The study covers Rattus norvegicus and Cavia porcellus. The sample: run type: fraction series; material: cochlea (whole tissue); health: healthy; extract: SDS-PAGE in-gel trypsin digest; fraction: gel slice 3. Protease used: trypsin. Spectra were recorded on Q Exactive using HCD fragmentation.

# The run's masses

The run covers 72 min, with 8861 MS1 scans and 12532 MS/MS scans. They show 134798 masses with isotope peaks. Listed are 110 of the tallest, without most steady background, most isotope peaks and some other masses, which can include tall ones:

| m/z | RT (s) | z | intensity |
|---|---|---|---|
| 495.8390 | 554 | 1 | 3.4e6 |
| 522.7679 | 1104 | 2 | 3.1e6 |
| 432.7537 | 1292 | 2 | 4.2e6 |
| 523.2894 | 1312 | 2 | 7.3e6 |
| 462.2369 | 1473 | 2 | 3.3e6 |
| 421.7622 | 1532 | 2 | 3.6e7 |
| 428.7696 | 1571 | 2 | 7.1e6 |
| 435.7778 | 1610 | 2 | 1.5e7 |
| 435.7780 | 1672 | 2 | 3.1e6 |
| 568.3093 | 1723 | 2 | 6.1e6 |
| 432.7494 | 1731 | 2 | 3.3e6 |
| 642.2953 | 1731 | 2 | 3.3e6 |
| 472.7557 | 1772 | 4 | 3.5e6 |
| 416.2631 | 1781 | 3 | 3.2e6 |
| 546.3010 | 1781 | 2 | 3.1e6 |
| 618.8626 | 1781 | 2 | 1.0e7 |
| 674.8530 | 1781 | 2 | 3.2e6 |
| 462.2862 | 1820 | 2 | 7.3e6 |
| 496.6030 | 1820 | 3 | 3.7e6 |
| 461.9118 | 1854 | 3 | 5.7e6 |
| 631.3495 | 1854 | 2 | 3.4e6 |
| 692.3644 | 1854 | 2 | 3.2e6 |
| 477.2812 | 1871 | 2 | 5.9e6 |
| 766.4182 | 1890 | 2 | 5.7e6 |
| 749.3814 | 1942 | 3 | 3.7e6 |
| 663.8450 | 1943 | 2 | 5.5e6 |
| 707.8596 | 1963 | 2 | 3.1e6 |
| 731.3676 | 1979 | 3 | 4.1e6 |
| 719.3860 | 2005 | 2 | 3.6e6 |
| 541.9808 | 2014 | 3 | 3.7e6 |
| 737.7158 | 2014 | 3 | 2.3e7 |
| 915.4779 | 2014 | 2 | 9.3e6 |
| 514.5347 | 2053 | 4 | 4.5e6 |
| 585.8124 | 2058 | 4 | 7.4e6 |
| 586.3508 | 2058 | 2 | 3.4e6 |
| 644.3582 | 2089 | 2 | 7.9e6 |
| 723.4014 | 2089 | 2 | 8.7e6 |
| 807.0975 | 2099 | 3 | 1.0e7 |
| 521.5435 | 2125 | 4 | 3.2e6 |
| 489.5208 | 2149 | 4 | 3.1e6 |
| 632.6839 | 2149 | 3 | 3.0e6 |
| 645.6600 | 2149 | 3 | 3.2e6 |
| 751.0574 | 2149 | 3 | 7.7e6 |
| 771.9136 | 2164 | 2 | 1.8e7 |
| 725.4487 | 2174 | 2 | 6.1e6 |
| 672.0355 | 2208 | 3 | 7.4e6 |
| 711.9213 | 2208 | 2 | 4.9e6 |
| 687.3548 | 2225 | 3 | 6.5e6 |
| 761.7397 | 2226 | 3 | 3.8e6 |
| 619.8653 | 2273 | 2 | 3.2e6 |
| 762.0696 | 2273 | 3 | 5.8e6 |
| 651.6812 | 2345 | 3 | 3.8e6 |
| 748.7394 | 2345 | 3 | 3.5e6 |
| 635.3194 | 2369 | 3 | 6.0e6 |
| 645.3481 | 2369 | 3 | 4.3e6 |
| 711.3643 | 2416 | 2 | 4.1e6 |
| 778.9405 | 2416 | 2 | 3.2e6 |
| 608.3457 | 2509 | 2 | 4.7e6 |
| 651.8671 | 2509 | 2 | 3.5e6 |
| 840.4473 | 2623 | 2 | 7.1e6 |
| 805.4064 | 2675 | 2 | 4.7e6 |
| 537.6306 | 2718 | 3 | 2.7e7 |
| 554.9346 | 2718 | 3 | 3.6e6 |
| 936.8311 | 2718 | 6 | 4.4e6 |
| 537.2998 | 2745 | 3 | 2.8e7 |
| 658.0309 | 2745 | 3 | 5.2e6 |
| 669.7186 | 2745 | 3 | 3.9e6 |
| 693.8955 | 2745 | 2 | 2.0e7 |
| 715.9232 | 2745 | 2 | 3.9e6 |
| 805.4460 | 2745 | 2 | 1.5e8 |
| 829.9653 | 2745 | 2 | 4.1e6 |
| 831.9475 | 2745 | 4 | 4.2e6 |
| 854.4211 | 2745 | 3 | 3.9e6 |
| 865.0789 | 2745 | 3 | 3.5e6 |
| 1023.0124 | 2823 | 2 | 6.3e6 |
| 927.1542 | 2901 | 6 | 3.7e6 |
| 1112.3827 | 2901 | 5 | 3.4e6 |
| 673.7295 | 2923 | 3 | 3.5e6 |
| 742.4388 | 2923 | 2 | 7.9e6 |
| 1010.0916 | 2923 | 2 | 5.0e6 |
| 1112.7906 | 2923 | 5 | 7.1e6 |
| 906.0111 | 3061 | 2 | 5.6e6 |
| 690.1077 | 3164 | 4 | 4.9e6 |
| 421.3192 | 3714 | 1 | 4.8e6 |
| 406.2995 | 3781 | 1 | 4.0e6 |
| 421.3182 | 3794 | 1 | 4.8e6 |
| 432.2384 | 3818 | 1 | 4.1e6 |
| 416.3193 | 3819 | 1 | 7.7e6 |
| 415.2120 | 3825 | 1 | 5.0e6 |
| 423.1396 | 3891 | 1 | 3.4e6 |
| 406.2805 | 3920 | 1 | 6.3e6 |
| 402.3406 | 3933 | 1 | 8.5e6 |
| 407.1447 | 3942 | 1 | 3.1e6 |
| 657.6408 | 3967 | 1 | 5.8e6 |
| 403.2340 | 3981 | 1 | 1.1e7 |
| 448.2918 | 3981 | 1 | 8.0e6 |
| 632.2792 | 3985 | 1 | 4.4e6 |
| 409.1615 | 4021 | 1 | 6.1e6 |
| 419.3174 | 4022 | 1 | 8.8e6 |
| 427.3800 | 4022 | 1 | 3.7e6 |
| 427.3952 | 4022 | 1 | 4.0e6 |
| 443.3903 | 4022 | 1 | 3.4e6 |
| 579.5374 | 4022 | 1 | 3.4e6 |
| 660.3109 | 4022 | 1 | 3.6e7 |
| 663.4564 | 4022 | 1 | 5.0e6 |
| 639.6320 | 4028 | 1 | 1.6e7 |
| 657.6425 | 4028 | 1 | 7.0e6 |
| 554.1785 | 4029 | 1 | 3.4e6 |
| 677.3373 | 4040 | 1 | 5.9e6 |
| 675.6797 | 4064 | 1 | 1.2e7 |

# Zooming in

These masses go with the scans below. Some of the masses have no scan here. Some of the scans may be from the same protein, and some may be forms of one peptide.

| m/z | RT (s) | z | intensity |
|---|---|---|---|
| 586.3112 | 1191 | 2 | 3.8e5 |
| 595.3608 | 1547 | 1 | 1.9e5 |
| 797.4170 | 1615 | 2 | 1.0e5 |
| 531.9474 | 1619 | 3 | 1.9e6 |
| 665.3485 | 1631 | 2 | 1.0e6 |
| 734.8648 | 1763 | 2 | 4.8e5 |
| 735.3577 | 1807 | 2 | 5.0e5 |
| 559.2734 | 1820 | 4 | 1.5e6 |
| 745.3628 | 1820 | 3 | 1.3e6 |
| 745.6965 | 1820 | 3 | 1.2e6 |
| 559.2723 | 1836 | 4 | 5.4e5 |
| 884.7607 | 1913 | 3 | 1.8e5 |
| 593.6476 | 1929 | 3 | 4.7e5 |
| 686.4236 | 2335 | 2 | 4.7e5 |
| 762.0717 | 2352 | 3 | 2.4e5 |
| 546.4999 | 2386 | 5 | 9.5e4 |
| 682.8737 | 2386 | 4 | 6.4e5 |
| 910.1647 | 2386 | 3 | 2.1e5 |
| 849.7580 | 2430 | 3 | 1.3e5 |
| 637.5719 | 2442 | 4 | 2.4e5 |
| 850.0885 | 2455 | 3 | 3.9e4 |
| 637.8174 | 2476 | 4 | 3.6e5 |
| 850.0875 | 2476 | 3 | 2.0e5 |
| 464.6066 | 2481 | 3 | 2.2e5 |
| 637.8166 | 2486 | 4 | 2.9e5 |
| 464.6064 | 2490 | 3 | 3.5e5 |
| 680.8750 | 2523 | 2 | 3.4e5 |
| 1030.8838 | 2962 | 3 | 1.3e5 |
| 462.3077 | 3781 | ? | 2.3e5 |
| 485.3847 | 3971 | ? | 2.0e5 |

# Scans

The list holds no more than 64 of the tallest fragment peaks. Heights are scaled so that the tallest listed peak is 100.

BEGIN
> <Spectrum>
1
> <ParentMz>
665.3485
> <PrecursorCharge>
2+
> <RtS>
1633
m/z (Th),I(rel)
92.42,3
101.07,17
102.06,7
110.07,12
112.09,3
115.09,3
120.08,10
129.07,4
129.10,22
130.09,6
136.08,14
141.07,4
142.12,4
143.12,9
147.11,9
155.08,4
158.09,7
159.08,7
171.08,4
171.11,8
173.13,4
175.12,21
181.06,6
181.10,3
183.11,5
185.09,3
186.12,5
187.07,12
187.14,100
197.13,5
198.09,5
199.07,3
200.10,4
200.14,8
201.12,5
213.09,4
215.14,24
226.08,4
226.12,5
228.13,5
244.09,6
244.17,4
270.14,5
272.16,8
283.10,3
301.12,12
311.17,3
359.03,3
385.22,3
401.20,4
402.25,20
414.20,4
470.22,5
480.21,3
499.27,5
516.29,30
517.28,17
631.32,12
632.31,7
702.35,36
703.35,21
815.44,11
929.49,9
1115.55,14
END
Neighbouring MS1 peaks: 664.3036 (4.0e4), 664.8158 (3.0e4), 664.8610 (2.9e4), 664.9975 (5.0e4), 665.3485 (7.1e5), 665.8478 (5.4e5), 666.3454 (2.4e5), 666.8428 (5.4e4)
Top candidate: TLGENIADNGGLR
Estimated confidence: 99%
From: Phosphate regulating endopeptidase X-linked (PHEX, H0V779)
Identified fragments:
| m/z | ion |
|---|---|
| 102.06 | imm E |
| 112.09 | imm R-NH3 |
| 143.12 | internal LG-CO |
| 158.09 | y1-NH3 |
| 159.08 | internal GE-CO |
| 171.11 | internal LG |
| 175.12 | y1 |
| 187.07 | internal GE |
| 187.14 | a2 |
| 197.13 | b2-H2O |
| 200.14 | internal NI-CO |
| 215.14 | b2 |
| 226.08 | internal EN-H2O |
| 228.13 | internal NI |
| 244.09 | internal EN |
| 244.17 | a3 |
| 272.16 | b3 |
| 283.10 | internal GEN-H2O |
| 301.12 | internal GEN |
| 385.22 | y4-NH3 |
| 401.20 | b4 |
| 402.25 | y4 |
| 414.20 | internal LGEN |
| 516.29 | y5 |
| 631.32 | y6 |
| 702.35 | y7 |
| 815.44 | y8 |
| 929.49 | y9 |
| 1115.55 | y11 |

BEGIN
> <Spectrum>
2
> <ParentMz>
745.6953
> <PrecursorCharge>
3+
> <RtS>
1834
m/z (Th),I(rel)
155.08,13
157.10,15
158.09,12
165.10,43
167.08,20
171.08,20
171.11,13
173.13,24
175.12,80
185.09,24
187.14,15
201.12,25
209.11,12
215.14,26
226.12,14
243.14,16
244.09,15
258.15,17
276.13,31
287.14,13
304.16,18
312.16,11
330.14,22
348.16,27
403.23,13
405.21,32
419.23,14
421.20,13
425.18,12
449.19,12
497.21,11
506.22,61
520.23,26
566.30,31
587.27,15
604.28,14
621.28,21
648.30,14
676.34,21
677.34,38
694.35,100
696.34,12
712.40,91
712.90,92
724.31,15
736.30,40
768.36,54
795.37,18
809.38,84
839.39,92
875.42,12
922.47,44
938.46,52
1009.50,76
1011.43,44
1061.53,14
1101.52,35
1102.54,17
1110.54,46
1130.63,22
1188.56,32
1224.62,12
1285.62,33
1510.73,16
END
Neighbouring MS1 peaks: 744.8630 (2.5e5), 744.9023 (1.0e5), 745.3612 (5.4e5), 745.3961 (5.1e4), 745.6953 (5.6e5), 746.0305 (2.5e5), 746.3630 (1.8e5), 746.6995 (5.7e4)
Top candidate: FQSSHHATDITSLDQYVER via the M+1 peak
Estimated confidence: 99%
From: Endoplasmin (HSP90B1, A0A286XR93)
Identified fragments:
| m/z | ion |
|---|---|
| 158.09 | y1-NH3 |
| 175.12 | y1 |
| 276.13 | b2 |
| 287.14 | y2-NH3 |
| 304.16 | y2 |
| 403.23 | y3 |
| 425.18 | internal HATD |
| 449.19 | internal SSHH |
| 497.21 | b9-H2O²⁺ |
| 506.22 | b9²⁺ |
| 566.30 | y4 |
| 587.27 | b5 |
| 604.28 | b11-H2O²⁺ |
| 676.34 | y5-H2O |
| 677.34 | y5-H2O+i |
| 694.35 | y5 |
| 724.31 | b6 |
| 795.37 | b7 |
| 809.38 | y6 |
| 922.47 | y7 |
| 1009.50 | y8 |
| 1011.43 | b9 |
| 1110.54 | y9 |
| 1510.73 | y13 |

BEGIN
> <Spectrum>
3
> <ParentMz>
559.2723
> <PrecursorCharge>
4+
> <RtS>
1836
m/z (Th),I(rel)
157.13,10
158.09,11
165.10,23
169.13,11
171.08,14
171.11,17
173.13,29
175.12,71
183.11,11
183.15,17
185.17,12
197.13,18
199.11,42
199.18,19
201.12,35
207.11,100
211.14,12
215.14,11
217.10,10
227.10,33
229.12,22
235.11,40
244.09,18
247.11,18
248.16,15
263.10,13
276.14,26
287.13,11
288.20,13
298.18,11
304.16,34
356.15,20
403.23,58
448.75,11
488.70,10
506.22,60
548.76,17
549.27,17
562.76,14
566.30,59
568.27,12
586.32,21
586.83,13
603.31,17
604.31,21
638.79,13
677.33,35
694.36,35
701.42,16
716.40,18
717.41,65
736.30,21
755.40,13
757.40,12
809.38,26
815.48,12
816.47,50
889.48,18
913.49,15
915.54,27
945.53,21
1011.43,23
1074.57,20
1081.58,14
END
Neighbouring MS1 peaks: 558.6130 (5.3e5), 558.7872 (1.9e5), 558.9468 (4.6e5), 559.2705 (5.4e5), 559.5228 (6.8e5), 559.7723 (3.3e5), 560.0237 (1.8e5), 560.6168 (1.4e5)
Top candidate: FQSSHHATDITSLDQYVER
Estimated confidence: 99%
From: Endoplasmin (HSP90B1, A0A286XR93)
Identified fragments:
| m/z | ion |
|---|---|
| 158.09 | y1-NH3 |
| 175.12 | y1 |
| 276.14 | b2 |
| 287.13 | y2-NH3 |
| 304.16 | y2 |
| 403.23 | y3 |
| 506.22 | b9²⁺ |
| 549.27 | y4-NH3 |
| 562.76 | b10²⁺ |
| 566.30 | y4 |
| 603.31 | y10-H2O²⁺ |
| 677.33 | y5-NH3 |
| 694.36 | y5 |
| 809.38 | y6 |
| 1011.43 | b9 |

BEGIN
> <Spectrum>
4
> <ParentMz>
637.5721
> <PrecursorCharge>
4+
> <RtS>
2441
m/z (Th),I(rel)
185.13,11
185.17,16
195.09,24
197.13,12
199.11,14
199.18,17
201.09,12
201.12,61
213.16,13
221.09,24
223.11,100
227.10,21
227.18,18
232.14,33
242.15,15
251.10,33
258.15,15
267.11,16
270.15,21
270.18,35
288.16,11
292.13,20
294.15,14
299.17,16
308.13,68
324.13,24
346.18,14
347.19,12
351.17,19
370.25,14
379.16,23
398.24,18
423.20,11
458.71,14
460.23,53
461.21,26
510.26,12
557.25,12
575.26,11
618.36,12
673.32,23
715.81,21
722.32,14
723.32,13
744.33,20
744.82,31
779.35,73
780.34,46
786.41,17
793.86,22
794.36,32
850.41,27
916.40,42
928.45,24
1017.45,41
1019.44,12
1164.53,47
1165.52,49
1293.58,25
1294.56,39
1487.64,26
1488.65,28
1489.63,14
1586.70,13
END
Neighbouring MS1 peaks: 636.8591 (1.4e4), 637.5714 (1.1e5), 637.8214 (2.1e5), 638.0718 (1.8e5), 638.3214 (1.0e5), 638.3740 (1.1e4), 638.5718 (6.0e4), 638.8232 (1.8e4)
Top candidate: SLSYGAIGVIVGHEFTHGFDNNGR
Estimated confidence: 99%
From: Phosphate regulating endopeptidase X-linked (PHEX, H0V779)
Identified fragments:
| m/z | ion |
|---|---|
| 201.12 | b2 |
| 232.14 | y2 |
| 242.15 | internal GAI |
| 270.15 | b3-H2O |
| 270.18 | internal IGV |
| 288.16 | b3 |
| 292.13 | internal YGA |
| 294.15 | internal VGH |
| 299.17 | internal GAIG |
| 308.13 | internal SYG |
| 324.13 | internal GHE |
| 346.18 | y3 |
| 379.16 | internal SYGA |
| 458.71 | y8²⁺ |
| 460.23 | y4 |
| 557.25 | y5-H2O |
| 575.26 | y5 |
| 715.81 | y12²⁺ |
| 722.32 | y6 |
| 744.33 | y13²⁺ |
| 744.82 | y13²⁺+i |
| 779.35 | y7 |
| 793.86 | y14²⁺ |
| 794.36 | y14²⁺+i |
| 850.41 | y15²⁺ |
| 916.40 | y8 |
| 928.45 | y17²⁺ |
| 1017.45 | y9 |
| 1164.53 | y10 |
| 1293.58 | y11 |
| 1487.64 | y13 |
| 1488.65 | y13+i |
| 1586.70 | y14 |

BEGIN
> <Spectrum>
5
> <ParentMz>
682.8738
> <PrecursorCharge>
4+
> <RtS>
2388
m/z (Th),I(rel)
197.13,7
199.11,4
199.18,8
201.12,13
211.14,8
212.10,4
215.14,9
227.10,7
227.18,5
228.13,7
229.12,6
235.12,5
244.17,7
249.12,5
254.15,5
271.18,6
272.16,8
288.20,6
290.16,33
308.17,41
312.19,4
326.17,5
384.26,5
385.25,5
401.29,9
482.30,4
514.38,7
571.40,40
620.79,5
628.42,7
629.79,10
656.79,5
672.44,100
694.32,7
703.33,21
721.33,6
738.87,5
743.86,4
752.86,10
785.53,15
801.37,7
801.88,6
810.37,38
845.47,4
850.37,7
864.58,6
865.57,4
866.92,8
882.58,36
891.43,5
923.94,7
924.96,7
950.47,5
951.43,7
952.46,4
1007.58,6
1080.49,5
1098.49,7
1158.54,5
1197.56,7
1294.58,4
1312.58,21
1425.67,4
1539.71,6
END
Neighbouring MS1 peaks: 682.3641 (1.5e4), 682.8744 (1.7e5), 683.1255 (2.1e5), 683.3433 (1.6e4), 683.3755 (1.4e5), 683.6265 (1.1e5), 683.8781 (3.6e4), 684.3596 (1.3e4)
Top candidate: GLHPNKEDHETFVDINPLTGIILR
Estimated confidence: 99%
From: Scavenger receptor class B member 2 (SCARB2, H0VMP9)
Identified fragments:
| m/z | ion |
|---|---|
| 197.13 | internal LT-H2O |
| 199.18 | internal II-CO |
| 201.12 | internal DI-CO |
| 211.14 | internal PL |
| 212.10 | internal PN |
| 215.14 | internal LT |
| 227.18 | internal II |
| 228.13 | internal IN |
| 229.12 | internal DI |
| 235.12 | internal HP |
| 249.12 | internal TF |
| 254.15 | internal LTG-H2O |
| 271.18 | y2-NH3 |
| 272.16 | internal LTG |
| 288.20 | y2 |
| 290.16 | b3-H2O |
| 308.17 | b3 |
| 312.19 | internal PLT |
| 384.26 | y3-NH3 |
| 385.25 | internal LTGI |
| 401.29 | y3 |
| 482.30 | internal PLTGI |
| 514.38 | y4 |
| 571.40 | y5 |
| 620.79 | b11-H2O²⁺ |
| 629.79 | b11²⁺ |
| 672.44 | y6 |
| 694.32 | b12-H2O²⁺ |
| 703.33 | b12²⁺ |
| 721.33 | internal PNKEDH |
| 743.86 | b13-H2O²⁺ |
| 752.86 | b13²⁺ |
| 785.53 | y7 |
| 801.37 | b14-H2O²⁺ |
| 810.37 | b14²⁺ |
| 864.58 | y8-H2O |
| 865.57 | y8-NH3 |
| 866.92 | b15²⁺ |
| 882.58 | y8 |
| 891.43 | b8 |
| 923.94 | b16²⁺ |

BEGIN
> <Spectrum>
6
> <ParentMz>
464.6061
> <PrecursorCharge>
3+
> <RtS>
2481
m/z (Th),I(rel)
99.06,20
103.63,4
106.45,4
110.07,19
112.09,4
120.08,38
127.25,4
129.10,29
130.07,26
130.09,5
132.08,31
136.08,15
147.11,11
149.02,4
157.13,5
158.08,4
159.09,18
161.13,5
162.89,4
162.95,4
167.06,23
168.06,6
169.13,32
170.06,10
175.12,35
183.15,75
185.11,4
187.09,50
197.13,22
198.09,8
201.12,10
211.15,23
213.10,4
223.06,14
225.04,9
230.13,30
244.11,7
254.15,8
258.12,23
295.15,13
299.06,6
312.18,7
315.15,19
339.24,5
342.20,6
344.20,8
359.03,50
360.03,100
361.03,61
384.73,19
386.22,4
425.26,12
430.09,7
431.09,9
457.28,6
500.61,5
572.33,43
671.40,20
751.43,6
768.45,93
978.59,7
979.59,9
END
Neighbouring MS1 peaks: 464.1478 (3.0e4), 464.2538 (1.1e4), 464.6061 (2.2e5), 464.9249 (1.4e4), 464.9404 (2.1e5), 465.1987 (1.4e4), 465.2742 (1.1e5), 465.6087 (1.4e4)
Top candidate: AWGVPIPVFLHR
Estimated confidence: 99%
From: Isoleucine--tRNA ligase, mitochondrial (IARS2, H0VML7)
Identified fragments:
| m/z | ion |
|---|---|
| 110.07 | imm H |
| 112.09 | imm R-NH3 |
| 120.08 | imm F |
| 159.09 | imm W |
| 175.12 | y1 |
| 230.13 | a2 |
| 254.15 | internal GVP |
| 258.12 | b2 |
| 295.15 | y2-NH3 |
| 312.18 | y2 |
| 315.15 | b3 |
| 344.20 | internal PVF |
| 384.73 | y6²⁺ |
| 425.26 | y3 |
| 457.28 | internal IPVF |
| 572.33 | y4 |
| 671.40 | y5 |
| 751.43 | y6-NH3 |
| 768.45 | y6 |
| 978.59 | y8 |

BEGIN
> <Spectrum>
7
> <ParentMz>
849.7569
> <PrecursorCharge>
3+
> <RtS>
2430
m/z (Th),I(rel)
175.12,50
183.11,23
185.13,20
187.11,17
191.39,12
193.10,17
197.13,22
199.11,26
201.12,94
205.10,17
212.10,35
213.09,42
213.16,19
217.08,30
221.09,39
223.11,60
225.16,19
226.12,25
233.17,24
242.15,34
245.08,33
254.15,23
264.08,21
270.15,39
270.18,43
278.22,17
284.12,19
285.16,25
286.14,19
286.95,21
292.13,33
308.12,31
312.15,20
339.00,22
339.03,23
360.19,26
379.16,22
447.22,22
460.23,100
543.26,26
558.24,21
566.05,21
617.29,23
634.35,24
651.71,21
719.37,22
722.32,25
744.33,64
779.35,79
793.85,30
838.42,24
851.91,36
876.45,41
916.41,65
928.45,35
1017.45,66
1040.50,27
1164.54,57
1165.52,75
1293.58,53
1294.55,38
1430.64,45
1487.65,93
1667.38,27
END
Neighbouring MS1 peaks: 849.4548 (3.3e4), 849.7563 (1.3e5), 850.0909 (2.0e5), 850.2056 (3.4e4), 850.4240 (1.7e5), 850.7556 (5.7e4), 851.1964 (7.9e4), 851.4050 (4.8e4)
Same neutral mass as scan 4, in a different charge state and at about the same time. Recurring here: scan 4's y8, y9, y10, y11, y13, y13²⁺, y14²⁺ and y17²⁺.
Top candidate: SLSYGAIGVIVGHEFTHGFDNNGR
Estimated confidence: 99%
From: Phosphate regulating endopeptidase X-linked (PHEX, H0V779)
Identified fragments:
| m/z | ion |
|---|---|
| 175.12 | y1 |
| 183.11 | b2-H2O |
| 185.13 | internal AI |
| 193.10 | internal YG-CO |
| 201.12 | b2 |
| 205.10 | internal GF |
| 213.16 | internal VI |
| 221.09 | internal YG |
| 242.15 | internal GAI |
| 270.15 | b3-H2O |
| 270.18 | internal IGV |
| 292.13 | internal YGA |
| 308.12 | internal SYG |
| 379.16 | internal SYGA |
| 460.23 | y4 |
| 722.32 | y6 |
| 744.33 | y13²⁺ |
| 779.35 | y7 |
| 793.85 | y14²⁺ |
| 916.41 | y8 |
| 928.45 | y17²⁺ |
| 1017.45 | y9 |
| 1040.50 | y20-NH3²⁺ |
| 1164.54 | y10 |
| 1293.58 | y11 |
| 1430.64 | y12 |
| 1487.65 | y13 |

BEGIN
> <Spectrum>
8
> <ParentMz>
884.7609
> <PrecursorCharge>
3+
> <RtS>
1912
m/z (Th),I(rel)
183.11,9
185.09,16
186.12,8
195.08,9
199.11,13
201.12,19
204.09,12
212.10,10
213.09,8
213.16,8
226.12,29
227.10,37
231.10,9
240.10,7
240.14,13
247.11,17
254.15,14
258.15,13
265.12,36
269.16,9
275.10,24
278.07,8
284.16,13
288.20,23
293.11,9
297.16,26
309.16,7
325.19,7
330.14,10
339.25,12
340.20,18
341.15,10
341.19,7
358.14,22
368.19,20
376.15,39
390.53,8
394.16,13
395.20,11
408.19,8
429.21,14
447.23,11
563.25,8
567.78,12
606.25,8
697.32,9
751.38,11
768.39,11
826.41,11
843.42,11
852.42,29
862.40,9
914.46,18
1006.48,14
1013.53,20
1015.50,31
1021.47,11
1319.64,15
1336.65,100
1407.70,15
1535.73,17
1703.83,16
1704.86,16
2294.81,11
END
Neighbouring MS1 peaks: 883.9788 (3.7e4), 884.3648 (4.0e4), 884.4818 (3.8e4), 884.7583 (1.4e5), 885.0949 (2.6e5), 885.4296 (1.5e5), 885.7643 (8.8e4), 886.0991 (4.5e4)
Top candidate: EYTVTEPEPAGAAPSHTYVYQWR
Estimated confidence: 90%
From: Nidogen-1 (NID1, H0VRI9)
Identified fragments:
| m/z | ion |
|---|---|
| 226.12 | internal PAG |
| 240.14 | internal AAP |
| 265.12 | a2 |
| 275.10 | b2-H2O |
| 293.11 | b2 |
| 297.16 | internal PAGA |
| 368.19 | internal PAGAA |
| 376.15 | b3-H2O |
| 394.16 | b3 |
| 395.20 | internal PEPA |
| 567.78 | y8-H2O²⁺ |
| 751.38 | y5 |
| 768.39 | y13²⁺ |
| 843.42 | y15-H2O²⁺ |
| 852.42 | y15²⁺ |
| 914.46 | y6 |
| 1015.50 | y7 |
| 1021.47 | y18-NH3²⁺ |
| 1336.65 | y10 |
| 1407.70 | y11 |
| 1535.73 | y13 |
| 1703.83 | y15 |

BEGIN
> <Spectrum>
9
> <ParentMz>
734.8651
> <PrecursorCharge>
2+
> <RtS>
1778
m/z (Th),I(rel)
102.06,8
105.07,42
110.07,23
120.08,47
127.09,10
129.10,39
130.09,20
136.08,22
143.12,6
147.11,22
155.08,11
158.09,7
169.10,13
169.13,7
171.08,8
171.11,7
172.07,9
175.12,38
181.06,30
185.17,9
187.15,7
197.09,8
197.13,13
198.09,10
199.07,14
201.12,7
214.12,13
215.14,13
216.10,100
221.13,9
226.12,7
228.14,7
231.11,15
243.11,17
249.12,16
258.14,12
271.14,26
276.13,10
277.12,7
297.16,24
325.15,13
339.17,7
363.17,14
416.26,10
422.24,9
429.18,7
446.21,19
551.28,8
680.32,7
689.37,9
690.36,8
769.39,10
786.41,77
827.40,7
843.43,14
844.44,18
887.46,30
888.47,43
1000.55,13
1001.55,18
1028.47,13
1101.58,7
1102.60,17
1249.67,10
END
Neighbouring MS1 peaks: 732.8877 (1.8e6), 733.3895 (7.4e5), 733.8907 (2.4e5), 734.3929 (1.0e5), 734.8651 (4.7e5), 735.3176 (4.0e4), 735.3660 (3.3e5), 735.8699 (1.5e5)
Top candidate: VNGAVSNFEEFQK
Estimated confidence: 99%
From: Phosphate regulating endopeptidase X-linked (PHEX, H0V779)
Identified fragments:
| m/z | ion |
|---|---|
| 102.06 | imm E |
| 120.08 | imm F |
| 129.10 | y1-H2O |
| 130.09 | y1-NH3 |
| 147.11 | y1 |
| 197.09 | b2-NH3 |
| 214.12 | b2 |
| 258.14 | y2-NH3 |
| 271.14 | b3 |
| 325.15 | b4-NH3 |
| 422.24 | y3 |
| 551.28 | y4 |
| 680.32 | y5 |
| 827.40 | y6 |
| 1028.47 | y8 |

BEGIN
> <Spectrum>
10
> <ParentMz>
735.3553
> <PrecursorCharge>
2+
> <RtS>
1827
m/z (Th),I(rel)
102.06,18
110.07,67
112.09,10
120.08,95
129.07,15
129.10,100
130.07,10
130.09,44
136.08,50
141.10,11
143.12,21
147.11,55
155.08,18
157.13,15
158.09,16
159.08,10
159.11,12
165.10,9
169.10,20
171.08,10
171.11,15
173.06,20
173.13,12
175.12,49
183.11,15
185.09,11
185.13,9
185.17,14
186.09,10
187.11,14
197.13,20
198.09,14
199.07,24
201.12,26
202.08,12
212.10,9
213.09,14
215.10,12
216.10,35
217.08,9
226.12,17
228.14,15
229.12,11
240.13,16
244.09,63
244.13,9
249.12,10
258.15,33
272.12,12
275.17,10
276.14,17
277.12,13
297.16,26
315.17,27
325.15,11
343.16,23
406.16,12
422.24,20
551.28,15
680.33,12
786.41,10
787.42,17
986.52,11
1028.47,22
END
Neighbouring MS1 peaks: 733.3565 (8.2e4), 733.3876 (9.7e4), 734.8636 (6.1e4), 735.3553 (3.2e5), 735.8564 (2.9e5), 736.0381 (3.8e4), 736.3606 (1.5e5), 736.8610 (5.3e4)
Compared with scan 9, this peptide measures about 0.98 Da heavier. The peaks in common include that scan's y1, y3, y4, y5 and y8. Moved by the same mass: scan 9's b2 to 215.10, b3 to 272.12.
Top candidate: VN(deam)GAVSNFEEFQK
Estimated confidence: 99%
From: Phosphate regulating endopeptidase X-linked (PHEX, H0V779)
Identified fragments:
| m/z | ion |
|---|---|
| 102.06 | imm E |
| 120.08 | imm F |
| 129.10 | y1-H2O |
| 130.09 | y1-NH3 |
| 147.11 | y1 |
| 187.11 | a2 |
| 215.10 | b2 |
| 228.14 | internal GAV |
| 244.09 | internal N(deam)GA |
| 244.13 | a3 |
| 258.15 | y2-NH3 |
| 272.12 | b3 |
| 275.17 | y2 |
| 315.17 | a4 |
| 325.15 | b4-H2O |
| 343.16 | b4 |
| 406.16 | internal FEE |
| 422.24 | y3 |
| 551.28 | y4 |
| 680.33 | y5 |
| 1028.47 | y8 |

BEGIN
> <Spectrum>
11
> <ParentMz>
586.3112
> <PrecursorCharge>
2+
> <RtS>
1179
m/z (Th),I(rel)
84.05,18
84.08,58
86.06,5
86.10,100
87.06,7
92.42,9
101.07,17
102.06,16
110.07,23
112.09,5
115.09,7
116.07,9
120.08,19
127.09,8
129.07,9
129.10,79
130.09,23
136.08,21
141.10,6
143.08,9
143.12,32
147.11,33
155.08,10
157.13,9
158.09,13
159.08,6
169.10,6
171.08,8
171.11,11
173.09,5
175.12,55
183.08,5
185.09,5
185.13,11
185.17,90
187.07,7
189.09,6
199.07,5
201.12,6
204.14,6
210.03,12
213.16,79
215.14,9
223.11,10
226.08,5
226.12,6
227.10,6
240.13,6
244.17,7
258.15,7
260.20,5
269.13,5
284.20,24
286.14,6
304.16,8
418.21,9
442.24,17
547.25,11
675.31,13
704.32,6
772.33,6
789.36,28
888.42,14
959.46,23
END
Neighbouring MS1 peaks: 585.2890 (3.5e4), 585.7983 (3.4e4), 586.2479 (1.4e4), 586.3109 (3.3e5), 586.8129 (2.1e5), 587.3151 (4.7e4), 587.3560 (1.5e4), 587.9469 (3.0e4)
Top candidate: VLAVNQENER
Estimated confidence: 99%
From: F-actin cross-linking protein (ACTN2, H0VPZ1)
Identified fragments:
| m/z | ion |
|---|---|
| 84.05 | imm E-H2O |
| 86.10 | imm L/I |
| 87.06 | imm N |
| 101.07 | imm Q |
| 102.06 | imm E |
| 112.09 | imm R-NH3 |
| 143.12 | internal AV-CO |
| 157.13 | internal LA-CO |
| 158.09 | y1-NH3 |
| 171.11 | internal AV |
| 175.12 | y1 |
| 185.13 | internal LA |
| 185.17 | a2 |
| 213.16 | b2 |
| 284.20 | b3 |
| 304.16 | y2 |
| 418.21 | y3 |
| 547.25 | y4 |
| 675.31 | y5 |
| 772.33 | y6-NH3 |
| 789.36 | y6 |
| 888.42 | y7 |
| 959.46 | y8 |

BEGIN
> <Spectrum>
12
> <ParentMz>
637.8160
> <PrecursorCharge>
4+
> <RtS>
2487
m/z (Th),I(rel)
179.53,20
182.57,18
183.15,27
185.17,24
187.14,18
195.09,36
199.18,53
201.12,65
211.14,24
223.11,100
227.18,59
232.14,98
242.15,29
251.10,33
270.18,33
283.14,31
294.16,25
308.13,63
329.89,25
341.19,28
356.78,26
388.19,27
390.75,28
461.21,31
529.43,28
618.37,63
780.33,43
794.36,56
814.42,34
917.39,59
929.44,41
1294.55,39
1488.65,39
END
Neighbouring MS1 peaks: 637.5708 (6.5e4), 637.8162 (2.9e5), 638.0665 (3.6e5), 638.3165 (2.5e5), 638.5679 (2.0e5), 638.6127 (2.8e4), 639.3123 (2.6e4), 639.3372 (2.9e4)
Relative to scan 4, the neutral mass is about 0.98 Da heavier. The peaks in common include that scan's b2 and y2. Moved by the same mass: scan 4's y4 to 461.21, y7 to 780.33, y8 to 917.39, y11 to 1294.55, y13 to 1488.65.
Top candidate: SLSYGAIGVIVGHEFTHGFDNN(deam)GR
Estimated confidence: 85%
Other candidates: something else (confidence 15%)
From: Phosphate regulating endopeptidase X-linked (PHEX, H0V779)
Identified fragments:
| m/z | ion |
|---|---|
| 201.12 | b2 |
| 232.14 | y2 |
| 242.15 | internal GAI |
| 270.18 | internal IGV |
| 294.16 | internal VGH |
| 308.13 | internal SYG |
| 461.21 | y4 |
| 780.33 | y7 |
| 794.36 | y14²⁺ |
| 917.39 | y8 |
| 1294.55 | y11 |
| 1488.65 | y13 |

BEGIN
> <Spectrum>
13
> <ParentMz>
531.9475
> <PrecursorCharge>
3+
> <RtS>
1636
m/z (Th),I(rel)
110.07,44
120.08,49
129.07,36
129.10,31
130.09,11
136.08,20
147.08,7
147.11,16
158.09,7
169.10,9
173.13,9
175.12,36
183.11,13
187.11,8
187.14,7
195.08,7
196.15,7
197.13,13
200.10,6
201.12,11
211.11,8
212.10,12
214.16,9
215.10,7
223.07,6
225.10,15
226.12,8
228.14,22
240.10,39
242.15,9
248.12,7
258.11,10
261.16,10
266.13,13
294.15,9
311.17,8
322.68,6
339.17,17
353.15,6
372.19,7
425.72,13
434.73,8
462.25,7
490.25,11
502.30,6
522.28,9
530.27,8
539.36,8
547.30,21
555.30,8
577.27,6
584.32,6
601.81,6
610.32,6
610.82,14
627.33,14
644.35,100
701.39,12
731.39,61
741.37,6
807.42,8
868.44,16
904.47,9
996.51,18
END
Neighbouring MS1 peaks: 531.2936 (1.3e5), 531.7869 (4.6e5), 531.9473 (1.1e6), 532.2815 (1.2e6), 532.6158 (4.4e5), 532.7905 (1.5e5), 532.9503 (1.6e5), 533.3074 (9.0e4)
Top candidate: EQVQIGAHSPPQFR
Estimated confidence: 99%
From: Phosphate regulating endopeptidase X-linked (PHEX, H0V779)
Identified fragments:
| m/z | ion |
|---|---|
| 110.07 | imm H |
| 120.08 | imm F |
| 129.07 | internal GA |
| 158.09 | y1-NH3 |
| 175.12 | y1 |
| 214.16 | internal QI-CO |
| 225.10 | internal HS |
| 226.12 | internal PQ |
| 228.14 | internal QV |
| 240.10 | b2-H2O |
| 242.15 | internal QI |
| 258.11 | b2 |
| 266.13 | internal GAH |
| 322.68 | y5²⁺ |
| 339.17 | b3-H2O |
| 425.72 | y7-H2O²⁺ |
| 434.73 | y7²⁺ |
| 490.25 | y9-NH3²⁺ |
| 530.27 | y4-NH3 |
| 547.30 | y4 |
| 555.30 | y10²⁺ |
| 610.32 | y11-H2O²⁺ |
| 610.82 | y11-NH3²⁺ |
| 627.33 | y5-NH3 |
| 644.35 | y5 |
| 731.39 | y6 |
| 868.44 | y7 |
| 996.51 | y9 |

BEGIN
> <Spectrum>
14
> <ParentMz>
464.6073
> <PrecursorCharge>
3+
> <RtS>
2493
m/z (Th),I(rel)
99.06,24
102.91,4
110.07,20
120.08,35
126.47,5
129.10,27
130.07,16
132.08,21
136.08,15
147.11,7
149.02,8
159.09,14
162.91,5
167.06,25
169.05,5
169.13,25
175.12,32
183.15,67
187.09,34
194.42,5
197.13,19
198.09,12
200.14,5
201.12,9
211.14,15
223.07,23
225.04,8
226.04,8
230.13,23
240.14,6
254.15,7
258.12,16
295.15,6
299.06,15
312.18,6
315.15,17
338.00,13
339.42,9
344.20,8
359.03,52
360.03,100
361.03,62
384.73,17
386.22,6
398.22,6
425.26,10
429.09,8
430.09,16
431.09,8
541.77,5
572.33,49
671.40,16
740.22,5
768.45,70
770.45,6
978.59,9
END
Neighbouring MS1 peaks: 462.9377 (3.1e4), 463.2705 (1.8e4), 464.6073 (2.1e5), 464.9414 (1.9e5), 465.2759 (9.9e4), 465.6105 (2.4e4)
The same precursor as scan 6 and at about the same time. Recurring here: scan 6's y1, y2, y3, y4, y5, y6, y6²⁺ and y8.
Top candidate: AWGVPIPVFLHR
Estimated confidence: 99%
From: Isoleucine--tRNA ligase, mitochondrial (IARS2, H0VML7)
Identified fragments:
| m/z | ion |
|---|---|
| 110.07 | imm H |
| 120.08 | imm F |
| 159.09 | imm W |
| 175.12 | y1 |
| 230.13 | a2 |
| 254.15 | internal GVP |
| 258.12 | b2 |
| 295.15 | y2-NH3 |
| 312.18 | y2 |
| 315.15 | b3 |
| 344.20 | internal PVF |
| 384.73 | y6²⁺ |
| 398.22 | internal FLH |
| 425.26 | y3 |
| 572.33 | y4 |
| 671.40 | y5 |
| 768.45 | y6 |
| 978.59 | y8 |

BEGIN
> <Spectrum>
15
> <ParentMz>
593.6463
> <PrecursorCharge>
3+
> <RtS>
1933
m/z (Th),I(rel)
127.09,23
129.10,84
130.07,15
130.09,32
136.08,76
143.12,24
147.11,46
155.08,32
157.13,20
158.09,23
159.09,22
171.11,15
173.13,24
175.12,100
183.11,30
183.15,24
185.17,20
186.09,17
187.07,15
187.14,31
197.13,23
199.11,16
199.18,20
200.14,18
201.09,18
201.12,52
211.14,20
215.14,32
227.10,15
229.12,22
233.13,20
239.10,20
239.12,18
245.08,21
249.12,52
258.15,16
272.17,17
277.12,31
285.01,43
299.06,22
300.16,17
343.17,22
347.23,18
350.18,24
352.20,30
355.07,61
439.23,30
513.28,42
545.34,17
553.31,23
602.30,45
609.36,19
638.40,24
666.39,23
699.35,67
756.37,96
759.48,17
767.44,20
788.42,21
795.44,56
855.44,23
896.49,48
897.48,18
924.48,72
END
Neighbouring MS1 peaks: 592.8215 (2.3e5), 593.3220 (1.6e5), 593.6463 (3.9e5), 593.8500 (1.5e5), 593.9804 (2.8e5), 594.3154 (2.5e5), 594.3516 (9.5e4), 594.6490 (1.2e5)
Top candidate: GERPLLEEVGPYTYR
Estimated confidence: 99%
From: Scavenger receptor class B member 2 (SCARB2, H0VMP9)
Identified fragments:
| m/z | ion |
|---|---|
| 136.08 | imm Y |
| 158.09 | y1-NH3 |
| 175.12 | y1 |
| 187.07 | b2 |
| 343.17 | b3 |
| 350.18 | y5²⁺ |
| 439.23 | y3 |
| 553.31 | b5 |
| 602.30 | y4 |
| 638.40 | a6 |
| 666.39 | b6 |
| 699.35 | y5 |
| 756.37 | y6 |
| 788.42 | y13-NH3²⁺ |
| 795.44 | b7 |
| 855.44 | y7 |
| 896.49 | a8 |
| 924.48 | b8 |

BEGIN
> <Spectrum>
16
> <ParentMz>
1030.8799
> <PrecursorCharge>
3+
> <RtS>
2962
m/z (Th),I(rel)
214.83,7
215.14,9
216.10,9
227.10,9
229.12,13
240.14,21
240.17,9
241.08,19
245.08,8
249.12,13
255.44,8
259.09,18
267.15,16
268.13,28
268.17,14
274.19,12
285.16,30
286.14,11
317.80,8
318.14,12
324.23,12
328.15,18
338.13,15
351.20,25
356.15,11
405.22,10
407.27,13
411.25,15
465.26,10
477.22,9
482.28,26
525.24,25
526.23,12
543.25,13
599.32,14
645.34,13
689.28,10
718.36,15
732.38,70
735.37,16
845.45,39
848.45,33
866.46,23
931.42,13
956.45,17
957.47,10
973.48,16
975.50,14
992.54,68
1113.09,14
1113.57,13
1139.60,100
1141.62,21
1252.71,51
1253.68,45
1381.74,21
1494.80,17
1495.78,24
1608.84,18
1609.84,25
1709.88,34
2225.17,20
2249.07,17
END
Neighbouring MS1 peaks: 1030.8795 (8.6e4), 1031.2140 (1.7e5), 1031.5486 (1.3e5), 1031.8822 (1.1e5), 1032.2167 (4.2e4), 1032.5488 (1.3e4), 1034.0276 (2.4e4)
Top candidate: QGVEEPLLPGITFTNNQLFFLSYAHVR
Estimated confidence: 99%
From: Phosphate regulating endopeptidase X-linked (PHEX, H0V779)
Identified fragments:
| m/z | ion |
|---|---|
| 215.14 | internal IT |
| 216.10 | internal TN |
| 227.10 | internal EP |
| 229.12 | internal VE |
| 241.08 | internal EE-H2O |
| 249.12 | internal TF |
| 259.09 | internal EE |
| 267.15 | b3-H2O |
| 268.13 | b3-NH3 |
| 268.17 | internal LPG |
| 274.19 | y2 |
| 285.16 | b3 |
| 286.14 | internal GVE |
| 324.23 | internal PLL |
| 338.13 | internal EEP-H2O |
| 356.15 | internal EEP |
| 411.25 | y3 |
| 465.26 | y4-NH3 |
| 482.28 | y4 |
| 525.24 | b5-H2O |
| 526.23 | b5-NH3 |
| 543.25 | b5 |
| 645.34 | y5 |
| 732.38 | y6 |
| 735.37 | b7-H2O |
| 845.45 | y7 |
| 848.45 | b8-H2O |
| 866.46 | b8 |
| 975.50 | y8-NH3 |
| 992.54 | y8 |
| 1113.09 | y19²⁺ |
| 1139.60 | y9 |
| 1252.71 | y10 |
| 1381.74 | b13 |
| 1494.80 | y12 |
| 1608.84 | y13 |
| 1609.84 | y13+i |
| 1709.88 | y14 |
| 2225.17 | y19 |

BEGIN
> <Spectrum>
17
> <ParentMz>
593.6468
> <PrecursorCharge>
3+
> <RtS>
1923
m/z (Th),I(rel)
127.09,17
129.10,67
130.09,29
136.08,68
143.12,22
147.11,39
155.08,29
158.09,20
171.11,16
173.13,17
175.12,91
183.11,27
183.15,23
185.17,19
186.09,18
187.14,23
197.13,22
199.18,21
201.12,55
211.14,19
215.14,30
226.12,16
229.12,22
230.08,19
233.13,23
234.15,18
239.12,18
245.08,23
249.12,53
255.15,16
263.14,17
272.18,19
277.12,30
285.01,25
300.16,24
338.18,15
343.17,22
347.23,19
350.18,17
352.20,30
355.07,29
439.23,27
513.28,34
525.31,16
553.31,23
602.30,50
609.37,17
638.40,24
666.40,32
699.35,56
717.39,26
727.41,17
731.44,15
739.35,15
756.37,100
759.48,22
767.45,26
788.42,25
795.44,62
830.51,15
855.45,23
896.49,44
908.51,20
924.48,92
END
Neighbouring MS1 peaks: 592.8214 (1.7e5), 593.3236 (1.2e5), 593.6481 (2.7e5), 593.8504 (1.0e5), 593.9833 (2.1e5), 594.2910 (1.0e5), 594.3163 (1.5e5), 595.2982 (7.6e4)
The same precursor as scan 15 and at about the same time. The peaks in common include scan 15's b8, y1, y3, y4, y5, y5²⁺, y6 and y7.
Top candidate: GERPLLEEVGPYTYR
Estimated confidence: 99%
From: Scavenger receptor class B member 2 (SCARB2, H0VMP9)
Identified fragments:
| m/z | ion |
|---|---|
| 136.08 | imm Y |
| 158.09 | y1-NH3 |
| 175.12 | y1 |
| 338.18 | y2 |
| 343.17 | b3 |
| 350.18 | y5²⁺ |
| 439.23 | y3 |
| 525.31 | a5 |
| 553.31 | b5 |
| 602.30 | y4 |
| 638.40 | a6 |
| 666.40 | b6 |
| 699.35 | y5 |
| 739.35 | y6-NH3 |
| 756.37 | y6 |
| 767.45 | a7 |
| 795.44 | b7 |
| 855.45 | y7 |
| 896.49 | a8 |
| 924.48 | b8 |

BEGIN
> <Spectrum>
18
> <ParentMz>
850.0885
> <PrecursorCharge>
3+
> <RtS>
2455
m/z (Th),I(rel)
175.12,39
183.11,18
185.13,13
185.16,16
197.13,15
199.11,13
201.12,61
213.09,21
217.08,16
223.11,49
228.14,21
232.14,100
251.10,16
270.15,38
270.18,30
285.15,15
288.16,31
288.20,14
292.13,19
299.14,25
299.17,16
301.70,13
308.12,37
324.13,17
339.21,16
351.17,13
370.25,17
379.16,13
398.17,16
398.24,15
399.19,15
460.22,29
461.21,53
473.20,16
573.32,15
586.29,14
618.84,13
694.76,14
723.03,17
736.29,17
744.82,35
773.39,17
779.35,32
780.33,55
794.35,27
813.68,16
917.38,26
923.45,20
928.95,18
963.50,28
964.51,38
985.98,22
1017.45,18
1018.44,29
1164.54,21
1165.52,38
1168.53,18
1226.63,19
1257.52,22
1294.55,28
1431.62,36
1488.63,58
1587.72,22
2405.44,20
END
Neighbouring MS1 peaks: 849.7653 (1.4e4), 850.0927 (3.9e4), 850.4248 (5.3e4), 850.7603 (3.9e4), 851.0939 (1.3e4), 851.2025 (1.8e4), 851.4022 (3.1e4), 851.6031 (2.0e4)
The same neutral mass as scan 12, at another charge. Shared peaks include scan 12's b2, y2, y4, y7, y8, y11, y13 and y14²⁺.
Top candidate: SLSYGAIGVIVGHEFTHGFDNN(deam)GR
Estimated confidence: 98%
From: Phosphate regulating endopeptidase X-linked (PHEX, H0V779)
Identified fragments:
| m/z | ion |
|---|---|
| 175.12 | y1 |
| 183.11 | b2-H2O |
| 185.13 | internal AI |
| 201.12 | b2 |
| 223.11 | internal SY-CO |
| 232.14 | y2 |
| 251.10 | internal SY |
| 270.15 | b3-H2O |
| 270.18 | internal IGV |
| 288.16 | b3 |
| 292.13 | internal YGA |
| 299.17 | internal GAIG |
| 308.12 | internal SYG |
| 324.13 | internal GHE |
| 379.16 | internal SYGA |
| 461.21 | y4 |
| 618.84 | b13-H2O²⁺ |
| 736.29 | y13-NH3²⁺ |
| 744.82 | y13²⁺ |
| 780.33 | y7 |
| 794.35 | y14²⁺ |
| 917.38 | y8 |
| 928.95 | y17²⁺ |
| 1018.44 | y9 |
| 1165.52 | y10 |
| 1294.55 | y11 |
| 1431.62 | y12 |
| 1488.63 | y13 |
| 1587.72 | y14 |

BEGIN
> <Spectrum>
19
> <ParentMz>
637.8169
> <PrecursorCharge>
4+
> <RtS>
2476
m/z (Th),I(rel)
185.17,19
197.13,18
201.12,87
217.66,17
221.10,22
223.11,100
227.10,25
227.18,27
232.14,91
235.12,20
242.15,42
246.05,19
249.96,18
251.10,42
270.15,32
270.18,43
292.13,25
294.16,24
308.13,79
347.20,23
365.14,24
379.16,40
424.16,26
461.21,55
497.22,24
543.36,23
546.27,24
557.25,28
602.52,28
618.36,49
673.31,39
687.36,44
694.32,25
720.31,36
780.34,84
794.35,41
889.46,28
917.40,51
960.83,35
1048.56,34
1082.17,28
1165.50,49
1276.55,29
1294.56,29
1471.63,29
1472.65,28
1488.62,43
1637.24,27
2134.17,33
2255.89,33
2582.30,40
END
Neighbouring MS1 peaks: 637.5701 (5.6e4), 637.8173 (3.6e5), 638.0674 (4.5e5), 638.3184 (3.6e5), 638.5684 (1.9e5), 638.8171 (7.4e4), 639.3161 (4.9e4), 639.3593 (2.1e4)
Same precursor as scan 12 and at about the same time. The peaks in common include that scan's b2, y2, y4, y7, y8, y11, y13 and y14²⁺.
Top candidate: SLSYGAIGVIVGHEFTHGFDNN(deam)GR
Estimated confidence: 85%
Other candidates: something else (confidence 15%)
From: Phosphate regulating endopeptidase X-linked (PHEX, H0V779)
Identified fragments:
| m/z | ion |
|---|---|
| 201.12 | b2 |
| 232.14 | y2 |
| 242.15 | internal GAI |
| 270.15 | b3-H2O |
| 270.18 | internal IGV |
| 292.13 | internal YGA |
| 294.16 | internal VGH |
| 308.13 | internal SYG |
| 379.16 | internal SYGA |
| 461.21 | y4 |
| 780.34 | y7 |
| 794.35 | y14²⁺ |
| 917.40 | y8 |
| 1165.50 | y10 |
| 1276.55 | y11-H2O |
| 1294.56 | y11 |
| 1471.63 | y13-NH3 |
| 1488.62 | y13 |

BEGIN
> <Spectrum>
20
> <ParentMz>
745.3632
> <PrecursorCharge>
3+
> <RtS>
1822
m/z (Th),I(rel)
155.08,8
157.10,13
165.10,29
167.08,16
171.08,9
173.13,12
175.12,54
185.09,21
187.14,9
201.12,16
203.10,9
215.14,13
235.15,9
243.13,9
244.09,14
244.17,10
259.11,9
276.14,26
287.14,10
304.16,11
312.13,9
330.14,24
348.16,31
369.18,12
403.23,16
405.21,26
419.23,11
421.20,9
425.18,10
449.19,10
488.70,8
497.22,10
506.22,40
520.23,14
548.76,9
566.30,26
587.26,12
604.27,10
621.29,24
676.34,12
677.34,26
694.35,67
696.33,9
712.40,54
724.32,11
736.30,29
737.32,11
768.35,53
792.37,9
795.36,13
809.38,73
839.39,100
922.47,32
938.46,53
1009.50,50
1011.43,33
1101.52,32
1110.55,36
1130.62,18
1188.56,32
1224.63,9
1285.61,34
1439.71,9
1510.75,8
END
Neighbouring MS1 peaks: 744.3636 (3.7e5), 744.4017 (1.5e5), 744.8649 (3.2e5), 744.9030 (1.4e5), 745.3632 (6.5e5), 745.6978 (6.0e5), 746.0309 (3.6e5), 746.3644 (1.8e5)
The same neutral mass as scan 3, at another charge and at about the same time. Recurring here: scan 3's b9, b9²⁺, y1, y2, y3, y4, y5 and y6.
Top candidate: FQSSHHATDITSLDQYVER
Estimated confidence: 99%
From: Endoplasmin (HSP90B1, A0A286XR93)
Identified fragments:
| m/z | ion |
|---|---|
| 173.13 | internal SL-CO |
| 175.12 | y1 |
| 187.14 | internal IT-CO |
| 201.12 | internal SL |
| 215.14 | internal IT |
| 244.09 | internal DQ |
| 259.11 | b2-NH3 |
| 276.14 | b2 |
| 287.14 | y2-NH3 |
| 304.16 | y2 |
| 403.23 | y3 |
| 425.18 | internal HATD |
| 449.19 | internal SSHH |
| 497.22 | b9-H2O²⁺ |
| 506.22 | b9²⁺ |
| 566.30 | y4 |
| 587.26 | b5 |
| 676.34 | y5-H2O |
| 677.34 | y5-NH3 |
| 694.35 | y5 |
| 696.33 | a6 |
| 724.32 | b6 |
| 795.36 | b7 |
| 809.38 | y6 |
| 922.47 | y7 |
| 1009.50 | y8 |
| 1011.43 | b9 |
| 1110.55 | y9 |
| 1439.71 | y12 |
| 1510.75 | y13 |

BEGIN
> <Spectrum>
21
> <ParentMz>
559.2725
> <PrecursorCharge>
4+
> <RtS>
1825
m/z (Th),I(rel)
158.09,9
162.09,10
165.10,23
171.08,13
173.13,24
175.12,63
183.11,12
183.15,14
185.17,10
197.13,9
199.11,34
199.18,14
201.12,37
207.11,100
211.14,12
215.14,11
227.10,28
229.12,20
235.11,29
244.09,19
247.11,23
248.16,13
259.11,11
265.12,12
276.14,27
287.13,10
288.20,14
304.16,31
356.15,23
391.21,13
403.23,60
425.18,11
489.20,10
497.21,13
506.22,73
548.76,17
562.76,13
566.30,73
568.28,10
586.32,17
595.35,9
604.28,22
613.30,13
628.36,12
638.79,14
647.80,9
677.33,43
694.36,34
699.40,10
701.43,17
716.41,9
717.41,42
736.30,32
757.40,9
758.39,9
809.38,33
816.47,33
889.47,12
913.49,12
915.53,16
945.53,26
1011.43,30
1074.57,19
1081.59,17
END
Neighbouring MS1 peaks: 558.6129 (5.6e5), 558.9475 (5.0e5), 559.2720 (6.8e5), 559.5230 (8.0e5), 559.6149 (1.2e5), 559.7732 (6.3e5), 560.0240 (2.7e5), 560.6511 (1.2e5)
The same precursor as scan 3 and at about the same time. Recurring here: scan 3's b9²⁺, b10²⁺, y1, y2, y3, y4, y5 and y6.
Top candidate: FQSSHHATDITSLDQYVER
Estimated confidence: 99%
From: Endoplasmin (HSP90B1, A0A286XR93)
Identified fragments:
| m/z | ion |
|---|---|
| 158.09 | y1-NH3 |
| 175.12 | y1 |
| 259.11 | b2-NH3 |
| 276.14 | b2 |
| 287.13 | y2-NH3 |
| 304.16 | y2 |
| 403.23 | y3 |
| 425.18 | internal HATD |
| 497.21 | b9-H2O²⁺ |
| 506.22 | b9²⁺ |
| 562.76 | b10²⁺ |
| 566.30 | y4 |
| 604.28 | b11-H2O²⁺ |
| 647.80 | b12-H2O²⁺ |
| 677.33 | y5-NH3 |
| 694.36 | y5 |
| 809.38 | y6 |
| 1011.43 | b9 |

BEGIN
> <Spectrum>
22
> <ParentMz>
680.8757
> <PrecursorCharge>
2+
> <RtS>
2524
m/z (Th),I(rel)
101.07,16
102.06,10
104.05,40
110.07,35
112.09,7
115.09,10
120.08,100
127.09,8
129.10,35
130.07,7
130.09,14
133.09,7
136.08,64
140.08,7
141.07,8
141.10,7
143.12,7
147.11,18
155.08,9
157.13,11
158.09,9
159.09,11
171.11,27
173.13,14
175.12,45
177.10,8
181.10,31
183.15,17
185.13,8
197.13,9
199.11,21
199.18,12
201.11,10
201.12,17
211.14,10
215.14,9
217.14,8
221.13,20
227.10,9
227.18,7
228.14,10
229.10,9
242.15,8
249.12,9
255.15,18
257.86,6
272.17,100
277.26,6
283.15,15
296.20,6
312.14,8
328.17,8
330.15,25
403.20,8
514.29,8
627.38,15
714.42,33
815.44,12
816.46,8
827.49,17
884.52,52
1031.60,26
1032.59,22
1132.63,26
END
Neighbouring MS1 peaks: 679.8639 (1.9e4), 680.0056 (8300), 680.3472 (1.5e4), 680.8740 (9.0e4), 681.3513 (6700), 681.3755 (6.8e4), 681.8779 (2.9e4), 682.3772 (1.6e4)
Top candidate: no confident match

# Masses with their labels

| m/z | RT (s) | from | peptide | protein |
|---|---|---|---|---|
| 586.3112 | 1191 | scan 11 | VLAVNQENER | ACTN2 |
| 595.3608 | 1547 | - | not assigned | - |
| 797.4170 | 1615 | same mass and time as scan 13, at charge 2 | EQVQIGAHSPPQFR | PHEX |
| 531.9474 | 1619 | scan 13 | EQVQIGAHSPPQFR | PHEX |
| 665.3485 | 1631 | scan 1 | TLGENIADNGGLR | PHEX |
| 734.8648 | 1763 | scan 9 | VNGAVSNFEEFQK | PHEX |
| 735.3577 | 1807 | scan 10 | VN(deam)GAVSNFEEFQK | PHEX |
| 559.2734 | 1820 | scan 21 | FQSSHHATDITSLDQYVER | HSP90B1 |
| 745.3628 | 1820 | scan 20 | FQSSHHATDITSLDQYVER | HSP90B1 |
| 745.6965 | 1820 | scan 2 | FQSSHHATDITSLDQYVER via the M+1 peak | HSP90B1 |
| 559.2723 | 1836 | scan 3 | FQSSHHATDITSLDQYVER | HSP90B1 |
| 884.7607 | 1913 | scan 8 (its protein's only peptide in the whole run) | EYTVTEPEPAGAAPSHTYVYQWR | NID1 (rests on one peptide) |
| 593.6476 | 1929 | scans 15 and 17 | GERPLLEEVGPYTYR | SCARB2 |
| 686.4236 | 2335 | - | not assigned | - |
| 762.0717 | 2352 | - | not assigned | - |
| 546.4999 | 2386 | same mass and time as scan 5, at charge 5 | GLHPNKEDHETFVDINPLTGIILR | SCARB2 |
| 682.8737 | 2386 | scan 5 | GLHPNKEDHETFVDINPLTGIILR | SCARB2 |
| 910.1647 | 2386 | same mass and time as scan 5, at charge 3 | GLHPNKEDHETFVDINPLTGIILR | SCARB2 |
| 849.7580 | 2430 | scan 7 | SLSYGAIGVIVGHEFTHGFDNNGR | PHEX |
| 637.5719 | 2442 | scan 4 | SLSYGAIGVIVGHEFTHGFDNNGR | PHEX |
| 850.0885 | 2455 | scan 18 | SLSYGAIGVIVGHEFTHGFDNN(deam)GR | PHEX |
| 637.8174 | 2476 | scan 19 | SLSYGAIGVIVGHEFTHGFDNN(deam)GR | PHEX |
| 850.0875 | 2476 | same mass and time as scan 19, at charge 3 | SLSYGAIGVIVGHEFTHGFDNN(deam)GR | PHEX |
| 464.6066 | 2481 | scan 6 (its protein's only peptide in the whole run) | AWGVPIPVFLHR | IARS2 (rests on one peptide) |
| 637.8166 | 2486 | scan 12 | SLSYGAIGVIVGHEFTHGFDNN(deam)GR | PHEX |
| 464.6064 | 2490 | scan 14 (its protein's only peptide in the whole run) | AWGVPIPVFLHR | IARS2 (rests on one peptide) |
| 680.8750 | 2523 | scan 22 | not assigned | - |
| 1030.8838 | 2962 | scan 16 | QGVEEPLLPGITFTNNQLFFLSYAHVR | PHEX |
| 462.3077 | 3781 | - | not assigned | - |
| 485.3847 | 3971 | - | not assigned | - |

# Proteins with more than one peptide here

- Scans 1, 4, 7, 9, 10, 12, 13, 16, 18 and 19: 5 peptides of Phosphate regulating endopeptidase X-linked (PHEX, H0V779). These scans cover residues 568-591, 639-651, 666-692 and 703-729 of its 749 residues.
- Scans 5, 15 and 17: 2 peptides of Scavenger receptor class B member 2 (SCARB2, H0VMP9). These scans cover residues 39-53 and 316-339 of its 439 residues.